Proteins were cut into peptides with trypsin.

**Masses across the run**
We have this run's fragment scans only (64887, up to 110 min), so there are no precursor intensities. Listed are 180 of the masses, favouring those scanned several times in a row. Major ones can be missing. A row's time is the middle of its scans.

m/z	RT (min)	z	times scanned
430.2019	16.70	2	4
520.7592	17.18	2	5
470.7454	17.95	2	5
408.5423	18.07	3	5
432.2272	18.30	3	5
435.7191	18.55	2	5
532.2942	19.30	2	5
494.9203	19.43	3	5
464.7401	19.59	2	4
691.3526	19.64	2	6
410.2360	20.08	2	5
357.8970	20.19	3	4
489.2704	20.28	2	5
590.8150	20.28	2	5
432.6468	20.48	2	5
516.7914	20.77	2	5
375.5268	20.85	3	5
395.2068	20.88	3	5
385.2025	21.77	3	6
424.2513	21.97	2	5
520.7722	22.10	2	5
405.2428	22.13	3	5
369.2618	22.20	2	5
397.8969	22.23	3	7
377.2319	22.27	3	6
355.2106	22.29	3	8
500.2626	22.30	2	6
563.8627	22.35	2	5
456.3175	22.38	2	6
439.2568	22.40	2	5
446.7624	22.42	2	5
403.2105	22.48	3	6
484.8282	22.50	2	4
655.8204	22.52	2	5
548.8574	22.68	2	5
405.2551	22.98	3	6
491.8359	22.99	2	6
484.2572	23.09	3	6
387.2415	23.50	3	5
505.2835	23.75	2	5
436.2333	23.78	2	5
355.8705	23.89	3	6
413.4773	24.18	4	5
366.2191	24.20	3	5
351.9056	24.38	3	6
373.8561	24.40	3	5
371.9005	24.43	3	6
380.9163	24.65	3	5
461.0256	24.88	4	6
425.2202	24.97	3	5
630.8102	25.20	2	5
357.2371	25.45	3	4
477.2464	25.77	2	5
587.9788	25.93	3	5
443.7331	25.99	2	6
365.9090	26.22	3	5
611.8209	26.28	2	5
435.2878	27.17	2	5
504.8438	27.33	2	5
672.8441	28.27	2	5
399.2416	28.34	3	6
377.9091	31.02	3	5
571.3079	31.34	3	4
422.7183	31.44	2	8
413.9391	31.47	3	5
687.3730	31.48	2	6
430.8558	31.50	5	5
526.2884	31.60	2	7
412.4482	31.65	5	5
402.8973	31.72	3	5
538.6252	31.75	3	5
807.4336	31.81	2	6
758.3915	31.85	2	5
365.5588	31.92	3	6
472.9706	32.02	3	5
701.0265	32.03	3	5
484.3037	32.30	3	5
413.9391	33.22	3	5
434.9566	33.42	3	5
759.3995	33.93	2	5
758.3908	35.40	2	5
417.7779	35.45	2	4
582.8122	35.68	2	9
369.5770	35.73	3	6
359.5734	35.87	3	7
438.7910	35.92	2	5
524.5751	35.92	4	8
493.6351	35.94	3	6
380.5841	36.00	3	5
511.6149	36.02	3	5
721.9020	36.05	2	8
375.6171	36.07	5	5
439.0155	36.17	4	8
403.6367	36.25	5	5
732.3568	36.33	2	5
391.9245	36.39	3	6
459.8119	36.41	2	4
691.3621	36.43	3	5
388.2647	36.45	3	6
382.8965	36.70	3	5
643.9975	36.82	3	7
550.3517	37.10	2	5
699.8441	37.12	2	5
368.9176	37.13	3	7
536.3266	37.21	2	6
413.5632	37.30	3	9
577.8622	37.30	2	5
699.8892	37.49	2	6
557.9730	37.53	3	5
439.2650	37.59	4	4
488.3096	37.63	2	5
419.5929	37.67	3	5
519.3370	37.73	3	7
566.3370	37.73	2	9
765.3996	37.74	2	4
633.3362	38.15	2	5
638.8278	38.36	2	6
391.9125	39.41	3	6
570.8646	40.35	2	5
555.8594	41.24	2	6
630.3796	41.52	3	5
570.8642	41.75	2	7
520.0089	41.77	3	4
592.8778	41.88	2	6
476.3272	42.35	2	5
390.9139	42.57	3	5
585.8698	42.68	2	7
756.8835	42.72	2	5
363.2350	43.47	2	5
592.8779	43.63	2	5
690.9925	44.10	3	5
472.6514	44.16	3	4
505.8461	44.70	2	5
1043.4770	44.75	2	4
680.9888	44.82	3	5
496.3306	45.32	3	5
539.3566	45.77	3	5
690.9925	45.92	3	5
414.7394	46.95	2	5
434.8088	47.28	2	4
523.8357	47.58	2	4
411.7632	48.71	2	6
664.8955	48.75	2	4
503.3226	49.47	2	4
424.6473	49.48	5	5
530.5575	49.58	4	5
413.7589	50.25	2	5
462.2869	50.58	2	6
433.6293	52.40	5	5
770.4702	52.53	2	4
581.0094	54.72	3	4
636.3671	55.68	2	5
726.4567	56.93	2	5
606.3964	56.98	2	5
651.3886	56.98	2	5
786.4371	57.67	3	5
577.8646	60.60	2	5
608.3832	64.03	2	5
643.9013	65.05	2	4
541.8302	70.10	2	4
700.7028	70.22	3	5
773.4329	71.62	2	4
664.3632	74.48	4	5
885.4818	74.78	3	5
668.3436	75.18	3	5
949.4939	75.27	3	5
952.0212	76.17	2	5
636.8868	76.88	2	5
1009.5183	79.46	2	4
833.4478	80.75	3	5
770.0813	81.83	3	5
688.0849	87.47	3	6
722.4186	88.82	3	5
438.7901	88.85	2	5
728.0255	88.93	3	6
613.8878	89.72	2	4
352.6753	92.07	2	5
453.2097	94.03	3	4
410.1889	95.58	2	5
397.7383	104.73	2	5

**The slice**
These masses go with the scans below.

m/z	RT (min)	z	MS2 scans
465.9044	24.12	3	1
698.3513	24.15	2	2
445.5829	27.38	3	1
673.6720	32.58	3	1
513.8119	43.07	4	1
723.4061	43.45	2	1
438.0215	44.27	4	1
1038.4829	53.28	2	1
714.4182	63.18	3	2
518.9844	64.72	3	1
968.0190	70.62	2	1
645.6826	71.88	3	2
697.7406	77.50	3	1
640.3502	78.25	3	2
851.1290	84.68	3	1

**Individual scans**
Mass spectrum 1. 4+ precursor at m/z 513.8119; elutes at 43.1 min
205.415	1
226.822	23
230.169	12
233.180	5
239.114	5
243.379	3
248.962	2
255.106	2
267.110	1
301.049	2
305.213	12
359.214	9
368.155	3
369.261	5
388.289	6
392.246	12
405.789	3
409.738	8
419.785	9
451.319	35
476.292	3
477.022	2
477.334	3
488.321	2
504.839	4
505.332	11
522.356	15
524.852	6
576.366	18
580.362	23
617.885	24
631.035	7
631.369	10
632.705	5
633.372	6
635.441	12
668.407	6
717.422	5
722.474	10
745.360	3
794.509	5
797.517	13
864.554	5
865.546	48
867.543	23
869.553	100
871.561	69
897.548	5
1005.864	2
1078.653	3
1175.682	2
Fragment matches: 451.319 is y(1) | 617.885 is b(6)++ | 580.362 is y(2) | 305.213 is intact tag | 419.785 is b(2)++ | 359.214 is y(3)++ | 409.738 is y(4)++ | 668.407 is b(7)++ | 524.852 is b(4)++ | 369.261 is b(1)++ | 717.422 is y(3) | 368.155 is THE internal
Sequences that fit:
- [TMTpro]-K[TMTpro]TPLADTHEK[TMTpro]	99%

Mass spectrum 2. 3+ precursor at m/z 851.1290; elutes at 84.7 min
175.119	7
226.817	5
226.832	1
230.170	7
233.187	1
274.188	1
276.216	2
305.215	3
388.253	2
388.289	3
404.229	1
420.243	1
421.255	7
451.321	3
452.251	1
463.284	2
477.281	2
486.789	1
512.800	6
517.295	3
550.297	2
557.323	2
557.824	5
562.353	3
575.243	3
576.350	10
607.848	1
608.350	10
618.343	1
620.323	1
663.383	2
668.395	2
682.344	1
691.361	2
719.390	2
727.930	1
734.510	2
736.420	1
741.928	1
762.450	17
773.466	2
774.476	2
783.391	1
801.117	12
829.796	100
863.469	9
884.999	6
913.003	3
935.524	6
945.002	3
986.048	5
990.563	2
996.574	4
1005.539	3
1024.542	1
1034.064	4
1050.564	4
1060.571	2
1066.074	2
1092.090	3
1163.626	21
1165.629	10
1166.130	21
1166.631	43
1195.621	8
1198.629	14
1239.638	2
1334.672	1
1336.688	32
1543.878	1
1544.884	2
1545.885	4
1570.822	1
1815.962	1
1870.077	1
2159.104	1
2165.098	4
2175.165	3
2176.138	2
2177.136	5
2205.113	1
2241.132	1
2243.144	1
Fragment matches: 829.796 is precursor-CH4SO+++ | 1336.688 is y(11) | 762.450 is y(6) | 608.350 is b(5)++ | 421.255 is y(3) | 175.119 is y(1) | 884.999 is y(12)++ | 935.524 is y(13)++ | 986.048 is y(14)++ | 1050.564 is y(15)++ | 945.002 is b(11)++ | 305.215 is intact tag | 1005.539 is y(8) | 517.295 is b(2)-CH4SO | 575.243 is PSFQD internal | 550.297 is y(4) | 1239.638 is y(10) | 663.383 is y(5) | 1066.074 is b(13)++ | 719.390 is b(4)-CH4SO | 618.343 is b(3)-CH4SO | 783.391 is b(4) | 620.323 is y(10)++ | 682.344 is b(3) | 404.229 is y(3)-NH3 | 274.188 is y(2) | 452.251 is b(1)
Sequences that fit:
- [TMTpro]-M[Oxidation]ETTK[TMTpro]PSFQDVLEFVR	99%

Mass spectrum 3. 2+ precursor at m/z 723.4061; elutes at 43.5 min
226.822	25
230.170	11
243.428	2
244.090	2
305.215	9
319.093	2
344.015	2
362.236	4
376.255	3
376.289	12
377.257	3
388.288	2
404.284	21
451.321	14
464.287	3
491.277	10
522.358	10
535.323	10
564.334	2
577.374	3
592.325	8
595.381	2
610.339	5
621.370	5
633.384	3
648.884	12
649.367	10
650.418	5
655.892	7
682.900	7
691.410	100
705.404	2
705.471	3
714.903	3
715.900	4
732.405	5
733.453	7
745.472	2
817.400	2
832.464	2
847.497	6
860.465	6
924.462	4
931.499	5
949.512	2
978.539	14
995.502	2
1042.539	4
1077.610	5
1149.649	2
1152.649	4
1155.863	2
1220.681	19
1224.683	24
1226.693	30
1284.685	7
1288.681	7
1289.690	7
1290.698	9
Fragment matches: 691.410 is precursor-CH4SO++ | 404.284 is b(1) | 451.321 is y(1) | 978.539 is y(6)-CH4SO | 376.289 is a(1) | 522.358 is y(2) | 535.323 is b(2) | 649.367 is b(3) | 305.215 is intact tag | 733.453 is y(4)-CH4SO | 847.497 is y(5)-CH4SO | 860.465 is b(5)-CH4SO | 650.418 is y(3) | 621.370 is a(3) | 732.405 is b(4)-CH4SO | 931.499 is b(6)-CH4SO | 1042.539 is y(6) | 924.462 is b(5) | 714.903 is precursor-NH3++ | 995.502 is b(6)
Sequences that fit:
- [TMTpro]-VMNM[Oxidation]QAK[TMTpro]	99%

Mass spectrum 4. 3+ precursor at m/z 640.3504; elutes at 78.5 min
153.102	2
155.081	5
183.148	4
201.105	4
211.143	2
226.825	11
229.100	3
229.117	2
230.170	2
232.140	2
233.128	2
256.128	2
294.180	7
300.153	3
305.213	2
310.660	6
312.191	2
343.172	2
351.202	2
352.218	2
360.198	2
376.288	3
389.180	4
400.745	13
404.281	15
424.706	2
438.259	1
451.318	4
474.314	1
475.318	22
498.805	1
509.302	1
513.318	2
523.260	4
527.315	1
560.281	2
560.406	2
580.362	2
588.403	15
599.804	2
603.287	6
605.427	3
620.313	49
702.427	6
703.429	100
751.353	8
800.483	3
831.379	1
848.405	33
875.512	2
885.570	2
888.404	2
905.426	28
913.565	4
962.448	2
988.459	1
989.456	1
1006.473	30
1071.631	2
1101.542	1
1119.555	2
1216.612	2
Fragment matches: 703.429 is b(4) | 620.313 is y(5) | 848.405 is y(7) | 1006.473 is y(9) | 905.426 is y(8) | 475.318 is b(2) | 404.281 is b(1) | 588.403 is b(3) | 751.353 is y(6) | 294.180 is PLT-H2O internal | 603.287 is y(5)-NH3 | 310.660 is y(5)++ | 155.081 is GP internal | 183.148 is PL-CO internal | 913.565 is b(6) | 201.105 is PM-CO internal | 523.260 is y(4) | 389.180 is PYQ internal | 800.483 is b(5) | 229.100 is PM internal | 300.153 is ALD internal | 376.288 is a(1) | 256.128 is TGP internal | 424.706 is y(7)++ | 305.213 is intact tag | 312.191 is PLT internal | 211.143 is PL internal | 360.198 is y(3) | 1119.555 is y(10) | 599.804 is y(11)-H2O++ | 229.117 is LD internal | 888.404 is y(8)-NH3 | 232.140 is y(2) | 885.570 is a(6) | 560.281 is y(10)++ | 1071.631 is b(8) | 1216.612 is y(11) | 343.172 is y(3)-NH3 | 560.406 is a(3) | 1101.542 is y(10)-H2O | 989.456 is y(9)-NH3 | 831.379 is y(7)-NH3 | 988.459 is y(9)-H2O
Sequences that fit:
- [TMTpro]-VALDPLTGPMPYQGR	99%

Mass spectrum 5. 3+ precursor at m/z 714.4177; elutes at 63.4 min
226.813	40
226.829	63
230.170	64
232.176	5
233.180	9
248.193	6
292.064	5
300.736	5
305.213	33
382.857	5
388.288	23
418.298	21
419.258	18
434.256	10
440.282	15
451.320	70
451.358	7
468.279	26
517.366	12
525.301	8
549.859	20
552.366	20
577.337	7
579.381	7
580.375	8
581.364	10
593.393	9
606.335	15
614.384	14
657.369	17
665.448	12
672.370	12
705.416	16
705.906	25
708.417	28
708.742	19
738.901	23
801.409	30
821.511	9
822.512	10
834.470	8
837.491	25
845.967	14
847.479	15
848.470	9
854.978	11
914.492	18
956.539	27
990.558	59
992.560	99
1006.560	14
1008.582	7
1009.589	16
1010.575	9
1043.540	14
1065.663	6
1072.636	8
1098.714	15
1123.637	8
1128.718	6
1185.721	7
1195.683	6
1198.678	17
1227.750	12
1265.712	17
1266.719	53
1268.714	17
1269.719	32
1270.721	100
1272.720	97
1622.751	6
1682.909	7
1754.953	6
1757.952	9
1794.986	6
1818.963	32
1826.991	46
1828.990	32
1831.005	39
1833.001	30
Fragment matches: 451.320 is y(1) | 305.213 is intact tag | 801.409 is b(4) | 708.417 is precursor-H2O+++ | 468.279 is b(1) | 837.491 is y(10)++ | 549.859 is y(5)++ | 708.742 is precursor-NH3+++ | 914.492 is b(5) | 440.282 is a(1) | 1098.714 is y(5) | 1043.540 is b(6) | 614.384 is y(6)++ | 845.967 is b(10)++ | 1227.750 is y(6) | 672.370 is b(3) | 525.301 is b(2)
Sequences that fit:
- [TMTpro]-YGFEIEGTGK[TMTpro]K[TMTpro]	99%

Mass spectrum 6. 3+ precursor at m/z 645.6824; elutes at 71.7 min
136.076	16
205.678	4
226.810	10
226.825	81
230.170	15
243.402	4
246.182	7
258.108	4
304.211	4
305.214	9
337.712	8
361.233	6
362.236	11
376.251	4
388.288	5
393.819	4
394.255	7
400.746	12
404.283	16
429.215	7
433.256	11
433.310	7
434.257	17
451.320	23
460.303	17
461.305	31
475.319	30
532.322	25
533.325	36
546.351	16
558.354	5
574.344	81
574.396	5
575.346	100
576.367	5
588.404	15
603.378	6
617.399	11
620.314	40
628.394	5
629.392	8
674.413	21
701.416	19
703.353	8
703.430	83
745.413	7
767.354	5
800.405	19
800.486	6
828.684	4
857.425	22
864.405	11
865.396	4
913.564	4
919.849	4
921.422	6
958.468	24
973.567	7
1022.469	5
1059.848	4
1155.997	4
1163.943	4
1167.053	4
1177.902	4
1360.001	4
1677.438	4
Compared with scan 4, this peptide measures about 16.00 Da heavier. Shared peaks include that scan's b(1), b(2), b(3), b(4), b(5), b(6) and y(5). Moved by the same mass: that scan's y(6) to 767.354, y(7) to 864.405, y(8) to 921.422, y(9) to 1022.469.
Fragment matches: 703.430 is b(4) | 620.314 is y(5) | 475.319 is b(2) | 958.468 is y(9)-CH4SO | 857.425 is y(8)-CH4SO | 800.405 is y(7)-CH4SO | 404.283 is b(1) | 136.076 is imm. Y | 588.404 is b(3) | 864.405 is y(7) | 305.214 is intact tag | 703.353 is y(6)-CH4SO | 800.486 is b(5) | 921.422 is y(8) | 1022.469 is y(9) | 767.354 is y(6) | 913.564 is b(6)
Sequences that fit:
- [TMTpro]-VALDPLTGPM[Oxidation]PYQGR	99%

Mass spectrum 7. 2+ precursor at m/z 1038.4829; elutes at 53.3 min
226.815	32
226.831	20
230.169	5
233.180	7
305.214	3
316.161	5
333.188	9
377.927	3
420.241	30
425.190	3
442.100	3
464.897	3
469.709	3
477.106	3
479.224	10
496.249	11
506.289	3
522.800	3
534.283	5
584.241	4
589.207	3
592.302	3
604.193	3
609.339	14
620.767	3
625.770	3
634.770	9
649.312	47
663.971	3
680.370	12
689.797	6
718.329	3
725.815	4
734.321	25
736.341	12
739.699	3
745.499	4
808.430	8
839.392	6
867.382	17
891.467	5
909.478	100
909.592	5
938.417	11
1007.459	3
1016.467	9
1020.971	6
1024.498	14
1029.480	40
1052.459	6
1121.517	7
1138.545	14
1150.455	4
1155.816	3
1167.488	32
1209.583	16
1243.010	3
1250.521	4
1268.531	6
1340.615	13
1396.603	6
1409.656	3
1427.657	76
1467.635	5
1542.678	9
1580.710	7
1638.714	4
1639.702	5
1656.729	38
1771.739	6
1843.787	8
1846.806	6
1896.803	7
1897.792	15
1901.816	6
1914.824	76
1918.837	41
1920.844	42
Fragment matches: 909.478 is y(8) | 1427.657 is y(13) | 649.312 is b(3) | 1029.480 is precursor-H2O++ | 1656.729 is y(15) | 1167.488 is b(8) | 420.241 is b(1) | 867.382 is b(5) | 1209.583 is y(11) | 1138.545 is y(10) | 609.339 is y(5) | 1024.498 is y(9) | 1340.615 is y(12) | 736.341 is b(4) | 680.370 is y(6) | 496.249 is y(4) | 938.417 is b(6) | 479.224 is y(4)-NH3 | 333.188 is y(3) | 1542.678 is y(14) | 808.430 is y(7) | 1580.710 is b(12) | 1121.517 is y(10)-NH3 | 1052.459 is b(7) | 839.392 is a(5) | 1268.531 is b(9) | 1396.603 is b(10) | 1467.635 is b(11) | 316.161 is y(3)-NH3 | 891.467 is y(8)-H2O | 1639.702 is y(15)-NH3 | 534.283 is b(2) | 1638.714 is y(15)-H2O | 1250.521 is b(9)-H2O | 1150.455 is b(8)-NH3 | 592.302 is y(5)-NH3 | 305.214 is intact tag | 718.329 is b(4)-H2O | 1409.656 is y(13)-H2O | 506.289 is a(2)
Sequences that fit:
- [TMTpro]-DNDSMANDTQALYSAR	99%

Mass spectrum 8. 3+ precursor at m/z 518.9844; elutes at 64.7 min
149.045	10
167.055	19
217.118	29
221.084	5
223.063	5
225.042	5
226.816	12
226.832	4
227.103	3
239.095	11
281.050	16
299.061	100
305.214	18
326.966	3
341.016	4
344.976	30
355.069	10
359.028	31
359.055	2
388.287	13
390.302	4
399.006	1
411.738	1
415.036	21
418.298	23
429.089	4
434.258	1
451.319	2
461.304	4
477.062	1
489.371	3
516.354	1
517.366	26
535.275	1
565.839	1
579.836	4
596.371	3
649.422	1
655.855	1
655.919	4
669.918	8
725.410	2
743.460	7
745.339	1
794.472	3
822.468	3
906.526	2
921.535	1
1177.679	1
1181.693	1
Fragment matches: 217.118 is y(2) | 517.366 is b(2) | 418.298 is b(1) | 305.214 is intact tag | 669.918 is b(6)++ | 743.460 is b(4) | 390.302 is a(1) | 794.472 is y(4)-H2O | 822.468 is PEYK[TMTpro] internal | 489.371 is a(2) | 906.526 is b(5) | 725.410 is EYK[TMTpro] internal | 649.422 is y(3)
Sequences that fit:
- [TMTpro]-LVPEYK[TMTpro]PT	99%

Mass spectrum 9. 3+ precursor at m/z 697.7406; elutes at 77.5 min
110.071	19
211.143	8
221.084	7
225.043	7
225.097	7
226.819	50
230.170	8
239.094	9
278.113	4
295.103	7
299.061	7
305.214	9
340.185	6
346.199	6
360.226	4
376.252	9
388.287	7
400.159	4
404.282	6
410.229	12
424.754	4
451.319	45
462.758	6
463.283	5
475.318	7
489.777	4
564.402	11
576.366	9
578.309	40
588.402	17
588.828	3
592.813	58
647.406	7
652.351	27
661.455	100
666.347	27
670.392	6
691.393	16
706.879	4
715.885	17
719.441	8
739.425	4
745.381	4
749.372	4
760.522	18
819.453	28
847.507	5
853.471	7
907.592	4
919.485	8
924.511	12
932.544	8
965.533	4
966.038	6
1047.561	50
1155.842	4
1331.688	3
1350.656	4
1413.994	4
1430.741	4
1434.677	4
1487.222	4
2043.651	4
Fragment matches: 661.455 is y(3) | 592.813 is b(8)++ | 1047.561 is b(7) | 451.319 is y(1) | 578.309 is b(3) | 819.453 is b(5) | 666.347 is b(9)++ | 110.071 is imm. H | 760.522 is y(4) | 715.885 is b(10)++ | 691.393 is b(4) | 564.402 is y(2) | 305.214 is intact tag | 376.252 is b(1) | 211.143 is PL internal | 932.544 is b(6) | 463.283 is b(2) | 907.592 is y(5) | 400.159 is DHF internal | 706.879 is b(10)-H2O++ | 1331.688 is b(9)
Sequences that fit:
- [TMTpro]-ASDIQIDHFVPLK[TMTpro]	99%

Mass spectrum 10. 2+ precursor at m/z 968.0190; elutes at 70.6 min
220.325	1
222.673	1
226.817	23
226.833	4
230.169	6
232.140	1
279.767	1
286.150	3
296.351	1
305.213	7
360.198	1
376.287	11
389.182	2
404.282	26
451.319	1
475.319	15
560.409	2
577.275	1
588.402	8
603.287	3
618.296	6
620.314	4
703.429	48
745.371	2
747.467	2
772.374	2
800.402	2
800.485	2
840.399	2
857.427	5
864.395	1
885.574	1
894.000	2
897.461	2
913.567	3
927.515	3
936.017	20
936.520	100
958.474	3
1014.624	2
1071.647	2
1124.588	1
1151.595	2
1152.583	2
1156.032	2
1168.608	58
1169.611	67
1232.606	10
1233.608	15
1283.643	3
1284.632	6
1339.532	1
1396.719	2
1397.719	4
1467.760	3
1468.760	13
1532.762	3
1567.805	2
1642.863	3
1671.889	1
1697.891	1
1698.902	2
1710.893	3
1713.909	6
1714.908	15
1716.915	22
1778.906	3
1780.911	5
Same neutral mass as scan 6, in a different charge state. Recurring here: that scan's b(1), b(2), b(3), b(4), b(5), b(6), y(5) and y(7).
Fragment matches: 1169.611 is y(11)-CH4SO 13C | 1168.608 is y(11)-CH4SO | 703.429 is b(4) | 404.282 is b(1) | 936.017 is precursor-CH4SO++ | 1233.608 is y(11) 13C | 475.319 is b(2) | 376.287 is a(1) | 1232.606 is y(11) | 588.402 is b(3) | 305.213 is intact tag | 857.427 is y(8)-CH4SO | 620.314 is y(5) | 1467.760 is y(14)-CH4SO | 603.287 is y(5)-NH3 | 913.567 is b(6) | 1283.643 is y(12)-CH4SO | 958.474 is y(9)-CH4SO | 800.402 is y(7)-CH4SO | 1396.719 is y(13)-CH4SO | 560.409 is a(3) | 800.485 is b(5) | 389.182 is PYQ internal | 885.574 is a(6) | 864.395 is y(7) | 360.198 is y(3) | 232.140 is y(2)
Sequences that fit:
- [TMTpro]-VALDPLTGPM[Oxidation]PYQGR	99%

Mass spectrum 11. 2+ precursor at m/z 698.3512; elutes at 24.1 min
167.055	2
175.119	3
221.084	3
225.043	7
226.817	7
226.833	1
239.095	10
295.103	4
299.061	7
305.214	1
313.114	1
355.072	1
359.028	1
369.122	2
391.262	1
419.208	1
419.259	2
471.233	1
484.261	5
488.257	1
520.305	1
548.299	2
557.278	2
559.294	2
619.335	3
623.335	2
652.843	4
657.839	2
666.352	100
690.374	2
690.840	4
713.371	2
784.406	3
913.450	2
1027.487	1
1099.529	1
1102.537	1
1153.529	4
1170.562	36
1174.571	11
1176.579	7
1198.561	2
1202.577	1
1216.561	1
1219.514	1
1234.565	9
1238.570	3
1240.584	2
Fragment matches: 666.352 is precursor-CH4SO++ | 784.406 is y(10)-CH4SO | 175.119 is y(1) | 619.335 is b(3) | 690.374 is b(4) | 548.299 is b(2) | 913.450 is y(11)-CH4SO | 559.294 is y(7) | 419.259 is b(1) | 713.371 is y(9)-CH4SO | 391.262 is a(1) | 488.257 is y(6) | 471.233 is y(6)-NH3 | 520.305 is a(2) | 305.214 is intact tag
Sequences that fit:
- [TMTpro]-NEAAM[Oxidation]AGGGAAR	90%

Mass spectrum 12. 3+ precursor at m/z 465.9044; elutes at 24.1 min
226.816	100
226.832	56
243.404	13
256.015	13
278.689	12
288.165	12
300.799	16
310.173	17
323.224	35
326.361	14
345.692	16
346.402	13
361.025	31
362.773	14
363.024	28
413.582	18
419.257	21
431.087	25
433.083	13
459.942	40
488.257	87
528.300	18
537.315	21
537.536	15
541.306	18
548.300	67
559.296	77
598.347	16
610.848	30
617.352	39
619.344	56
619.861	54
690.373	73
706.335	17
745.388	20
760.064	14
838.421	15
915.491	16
The same neutral mass as scan 11, in a different charge state and at about the same time. Recurring here: scan 11's b(1), b(2), b(3), b(4), y(6) and y(7).
Fragment matches: 488.257 is y(6) | 559.296 is y(7) | 690.373 is b(4) | 548.300 is b(2) | 619.344 is b(3) | 419.257 is b(1) | 706.335 is y(8)
Sequences that fit:
- [TMTpro]-NEAAM[Oxidation]AGGGAAR	99%

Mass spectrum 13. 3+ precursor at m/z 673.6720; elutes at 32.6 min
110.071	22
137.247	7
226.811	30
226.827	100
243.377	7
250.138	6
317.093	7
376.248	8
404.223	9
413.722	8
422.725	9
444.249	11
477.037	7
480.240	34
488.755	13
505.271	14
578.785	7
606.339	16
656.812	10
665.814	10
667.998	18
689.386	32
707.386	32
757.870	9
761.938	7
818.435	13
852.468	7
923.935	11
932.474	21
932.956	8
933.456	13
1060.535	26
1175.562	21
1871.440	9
Fragment matches: 480.240 is b(6)++ | 689.386 is y(7) | 707.386 is b(4) | 1060.535 is y(10) | 110.071 is imm. H | 932.474 is y(9) | 1175.562 is y(11) | 667.998 is precursor-NH3+++ | 606.339 is b(3) | 505.271 is y(5) | 818.435 is y(8) | 656.812 is y(12)++ | 665.814 is b(9)++ | 757.870 is b(11)++ | 422.725 is b(5)++ | 404.223 is y(4) | 413.722 is b(5)-H2O++
Sequences that fit:
- [TMTpro]-TEATHDQNEALTTGAR	99%

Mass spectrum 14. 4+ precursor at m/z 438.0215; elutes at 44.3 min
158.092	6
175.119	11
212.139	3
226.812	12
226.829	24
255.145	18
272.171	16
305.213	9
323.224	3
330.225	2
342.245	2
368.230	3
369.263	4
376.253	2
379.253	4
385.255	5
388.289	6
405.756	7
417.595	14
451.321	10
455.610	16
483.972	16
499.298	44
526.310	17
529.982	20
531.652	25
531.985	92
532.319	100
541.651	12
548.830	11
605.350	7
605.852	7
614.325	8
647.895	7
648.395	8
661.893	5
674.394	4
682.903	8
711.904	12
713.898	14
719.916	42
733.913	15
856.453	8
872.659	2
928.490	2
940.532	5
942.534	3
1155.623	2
Fragment matches: 499.298 is y(4) | 255.145 is y(2)-NH3 | 272.171 is y(2) | 455.610 is b(6)+++ | 417.595 is b(5)+++ | 175.119 is y(1) | 305.213 is intact tag | 614.325 is y(5) | 682.903 is b(6)++ | 856.453 is y(7) | 158.092 is y(1)-NH3 | 385.255 is y(3) | 674.394 is b(6)-NH3++ | 379.253 is b(4)+++ | 369.263 is b(1)++ | 368.230 is y(3)-NH3
Sequences that fit:
- [TMTpro]-K[TMTpro]RLEDNLPR	99%

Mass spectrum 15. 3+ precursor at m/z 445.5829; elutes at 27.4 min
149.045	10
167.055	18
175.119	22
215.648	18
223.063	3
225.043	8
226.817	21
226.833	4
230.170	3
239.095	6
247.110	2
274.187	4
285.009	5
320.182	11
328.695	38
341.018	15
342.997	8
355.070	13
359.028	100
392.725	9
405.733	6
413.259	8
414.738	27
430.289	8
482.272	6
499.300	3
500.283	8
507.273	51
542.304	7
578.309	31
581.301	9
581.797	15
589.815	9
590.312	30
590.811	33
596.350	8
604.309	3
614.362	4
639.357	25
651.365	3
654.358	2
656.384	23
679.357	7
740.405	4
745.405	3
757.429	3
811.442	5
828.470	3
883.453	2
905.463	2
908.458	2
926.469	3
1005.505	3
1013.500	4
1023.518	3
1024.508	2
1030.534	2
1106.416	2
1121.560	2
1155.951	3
Fragment matches: 507.273 is b(2) | 328.695 is y(5)++ | 578.309 is b(3) | 414.738 is y(7)++ | 639.357 is y(5)-NH3 | 656.384 is y(5) | 175.119 is y(1) | 215.648 is y(3)++ | 320.182 is y(5)-NH3++ | 430.289 is y(3) | 413.259 is y(3)-NH3 | 679.357 is b(4) | 542.304 is y(4)-NH3 | 405.733 is y(7)-H2O++ | 482.272 is PEVR internal | 811.442 is y(7)-NH3 | 740.405 is y(6)-NH3 | 757.429 is y(6) | 651.365 is a(4) | 926.469 is y(8)-NH3 | 828.470 is y(7)
Sequences that fit:
- [TMTpro]-SDATPEVRR	99%

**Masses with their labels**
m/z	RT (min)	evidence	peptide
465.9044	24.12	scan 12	[TMTpro]-NEAAM[Oxidation]AGGGAAR
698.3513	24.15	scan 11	[TMTpro]-NEAAM[Oxidation]AGGGAAR
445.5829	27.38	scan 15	[TMTpro]-SDATPEVRR
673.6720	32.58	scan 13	[TMTpro]-TEATHDQNEALTTGAR
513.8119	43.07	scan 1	[TMTpro]-K[TMTpro]TPLADTHEK[TMTpro]
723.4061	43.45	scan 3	[TMTpro]-VMNM[Oxidation]QAK[TMTpro]
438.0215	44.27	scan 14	[TMTpro]-K[TMTpro]RLEDNLPR
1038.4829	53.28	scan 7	[TMTpro]-DNDSMANDTQALYSAR
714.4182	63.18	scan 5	[TMTpro]-YGFEIEGTGK[TMTpro]K[TMTpro]
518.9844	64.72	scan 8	[TMTpro]-LVPEYK[TMTpro]PT
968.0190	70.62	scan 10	[TMTpro]-VALDPLTGPM[Oxidation]PYQGR
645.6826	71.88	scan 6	[TMTpro]-VALDPLTGPM[Oxidation]PYQGR
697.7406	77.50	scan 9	[TMTpro]-ASDIQIDHFVPLK[TMTpro]
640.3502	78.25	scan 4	[TMTpro]-VALDPLTGPMPYQGR
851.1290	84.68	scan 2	[TMTpro]-M[Oxidation]ETTK[TMTpro]PSFQDVLEFVR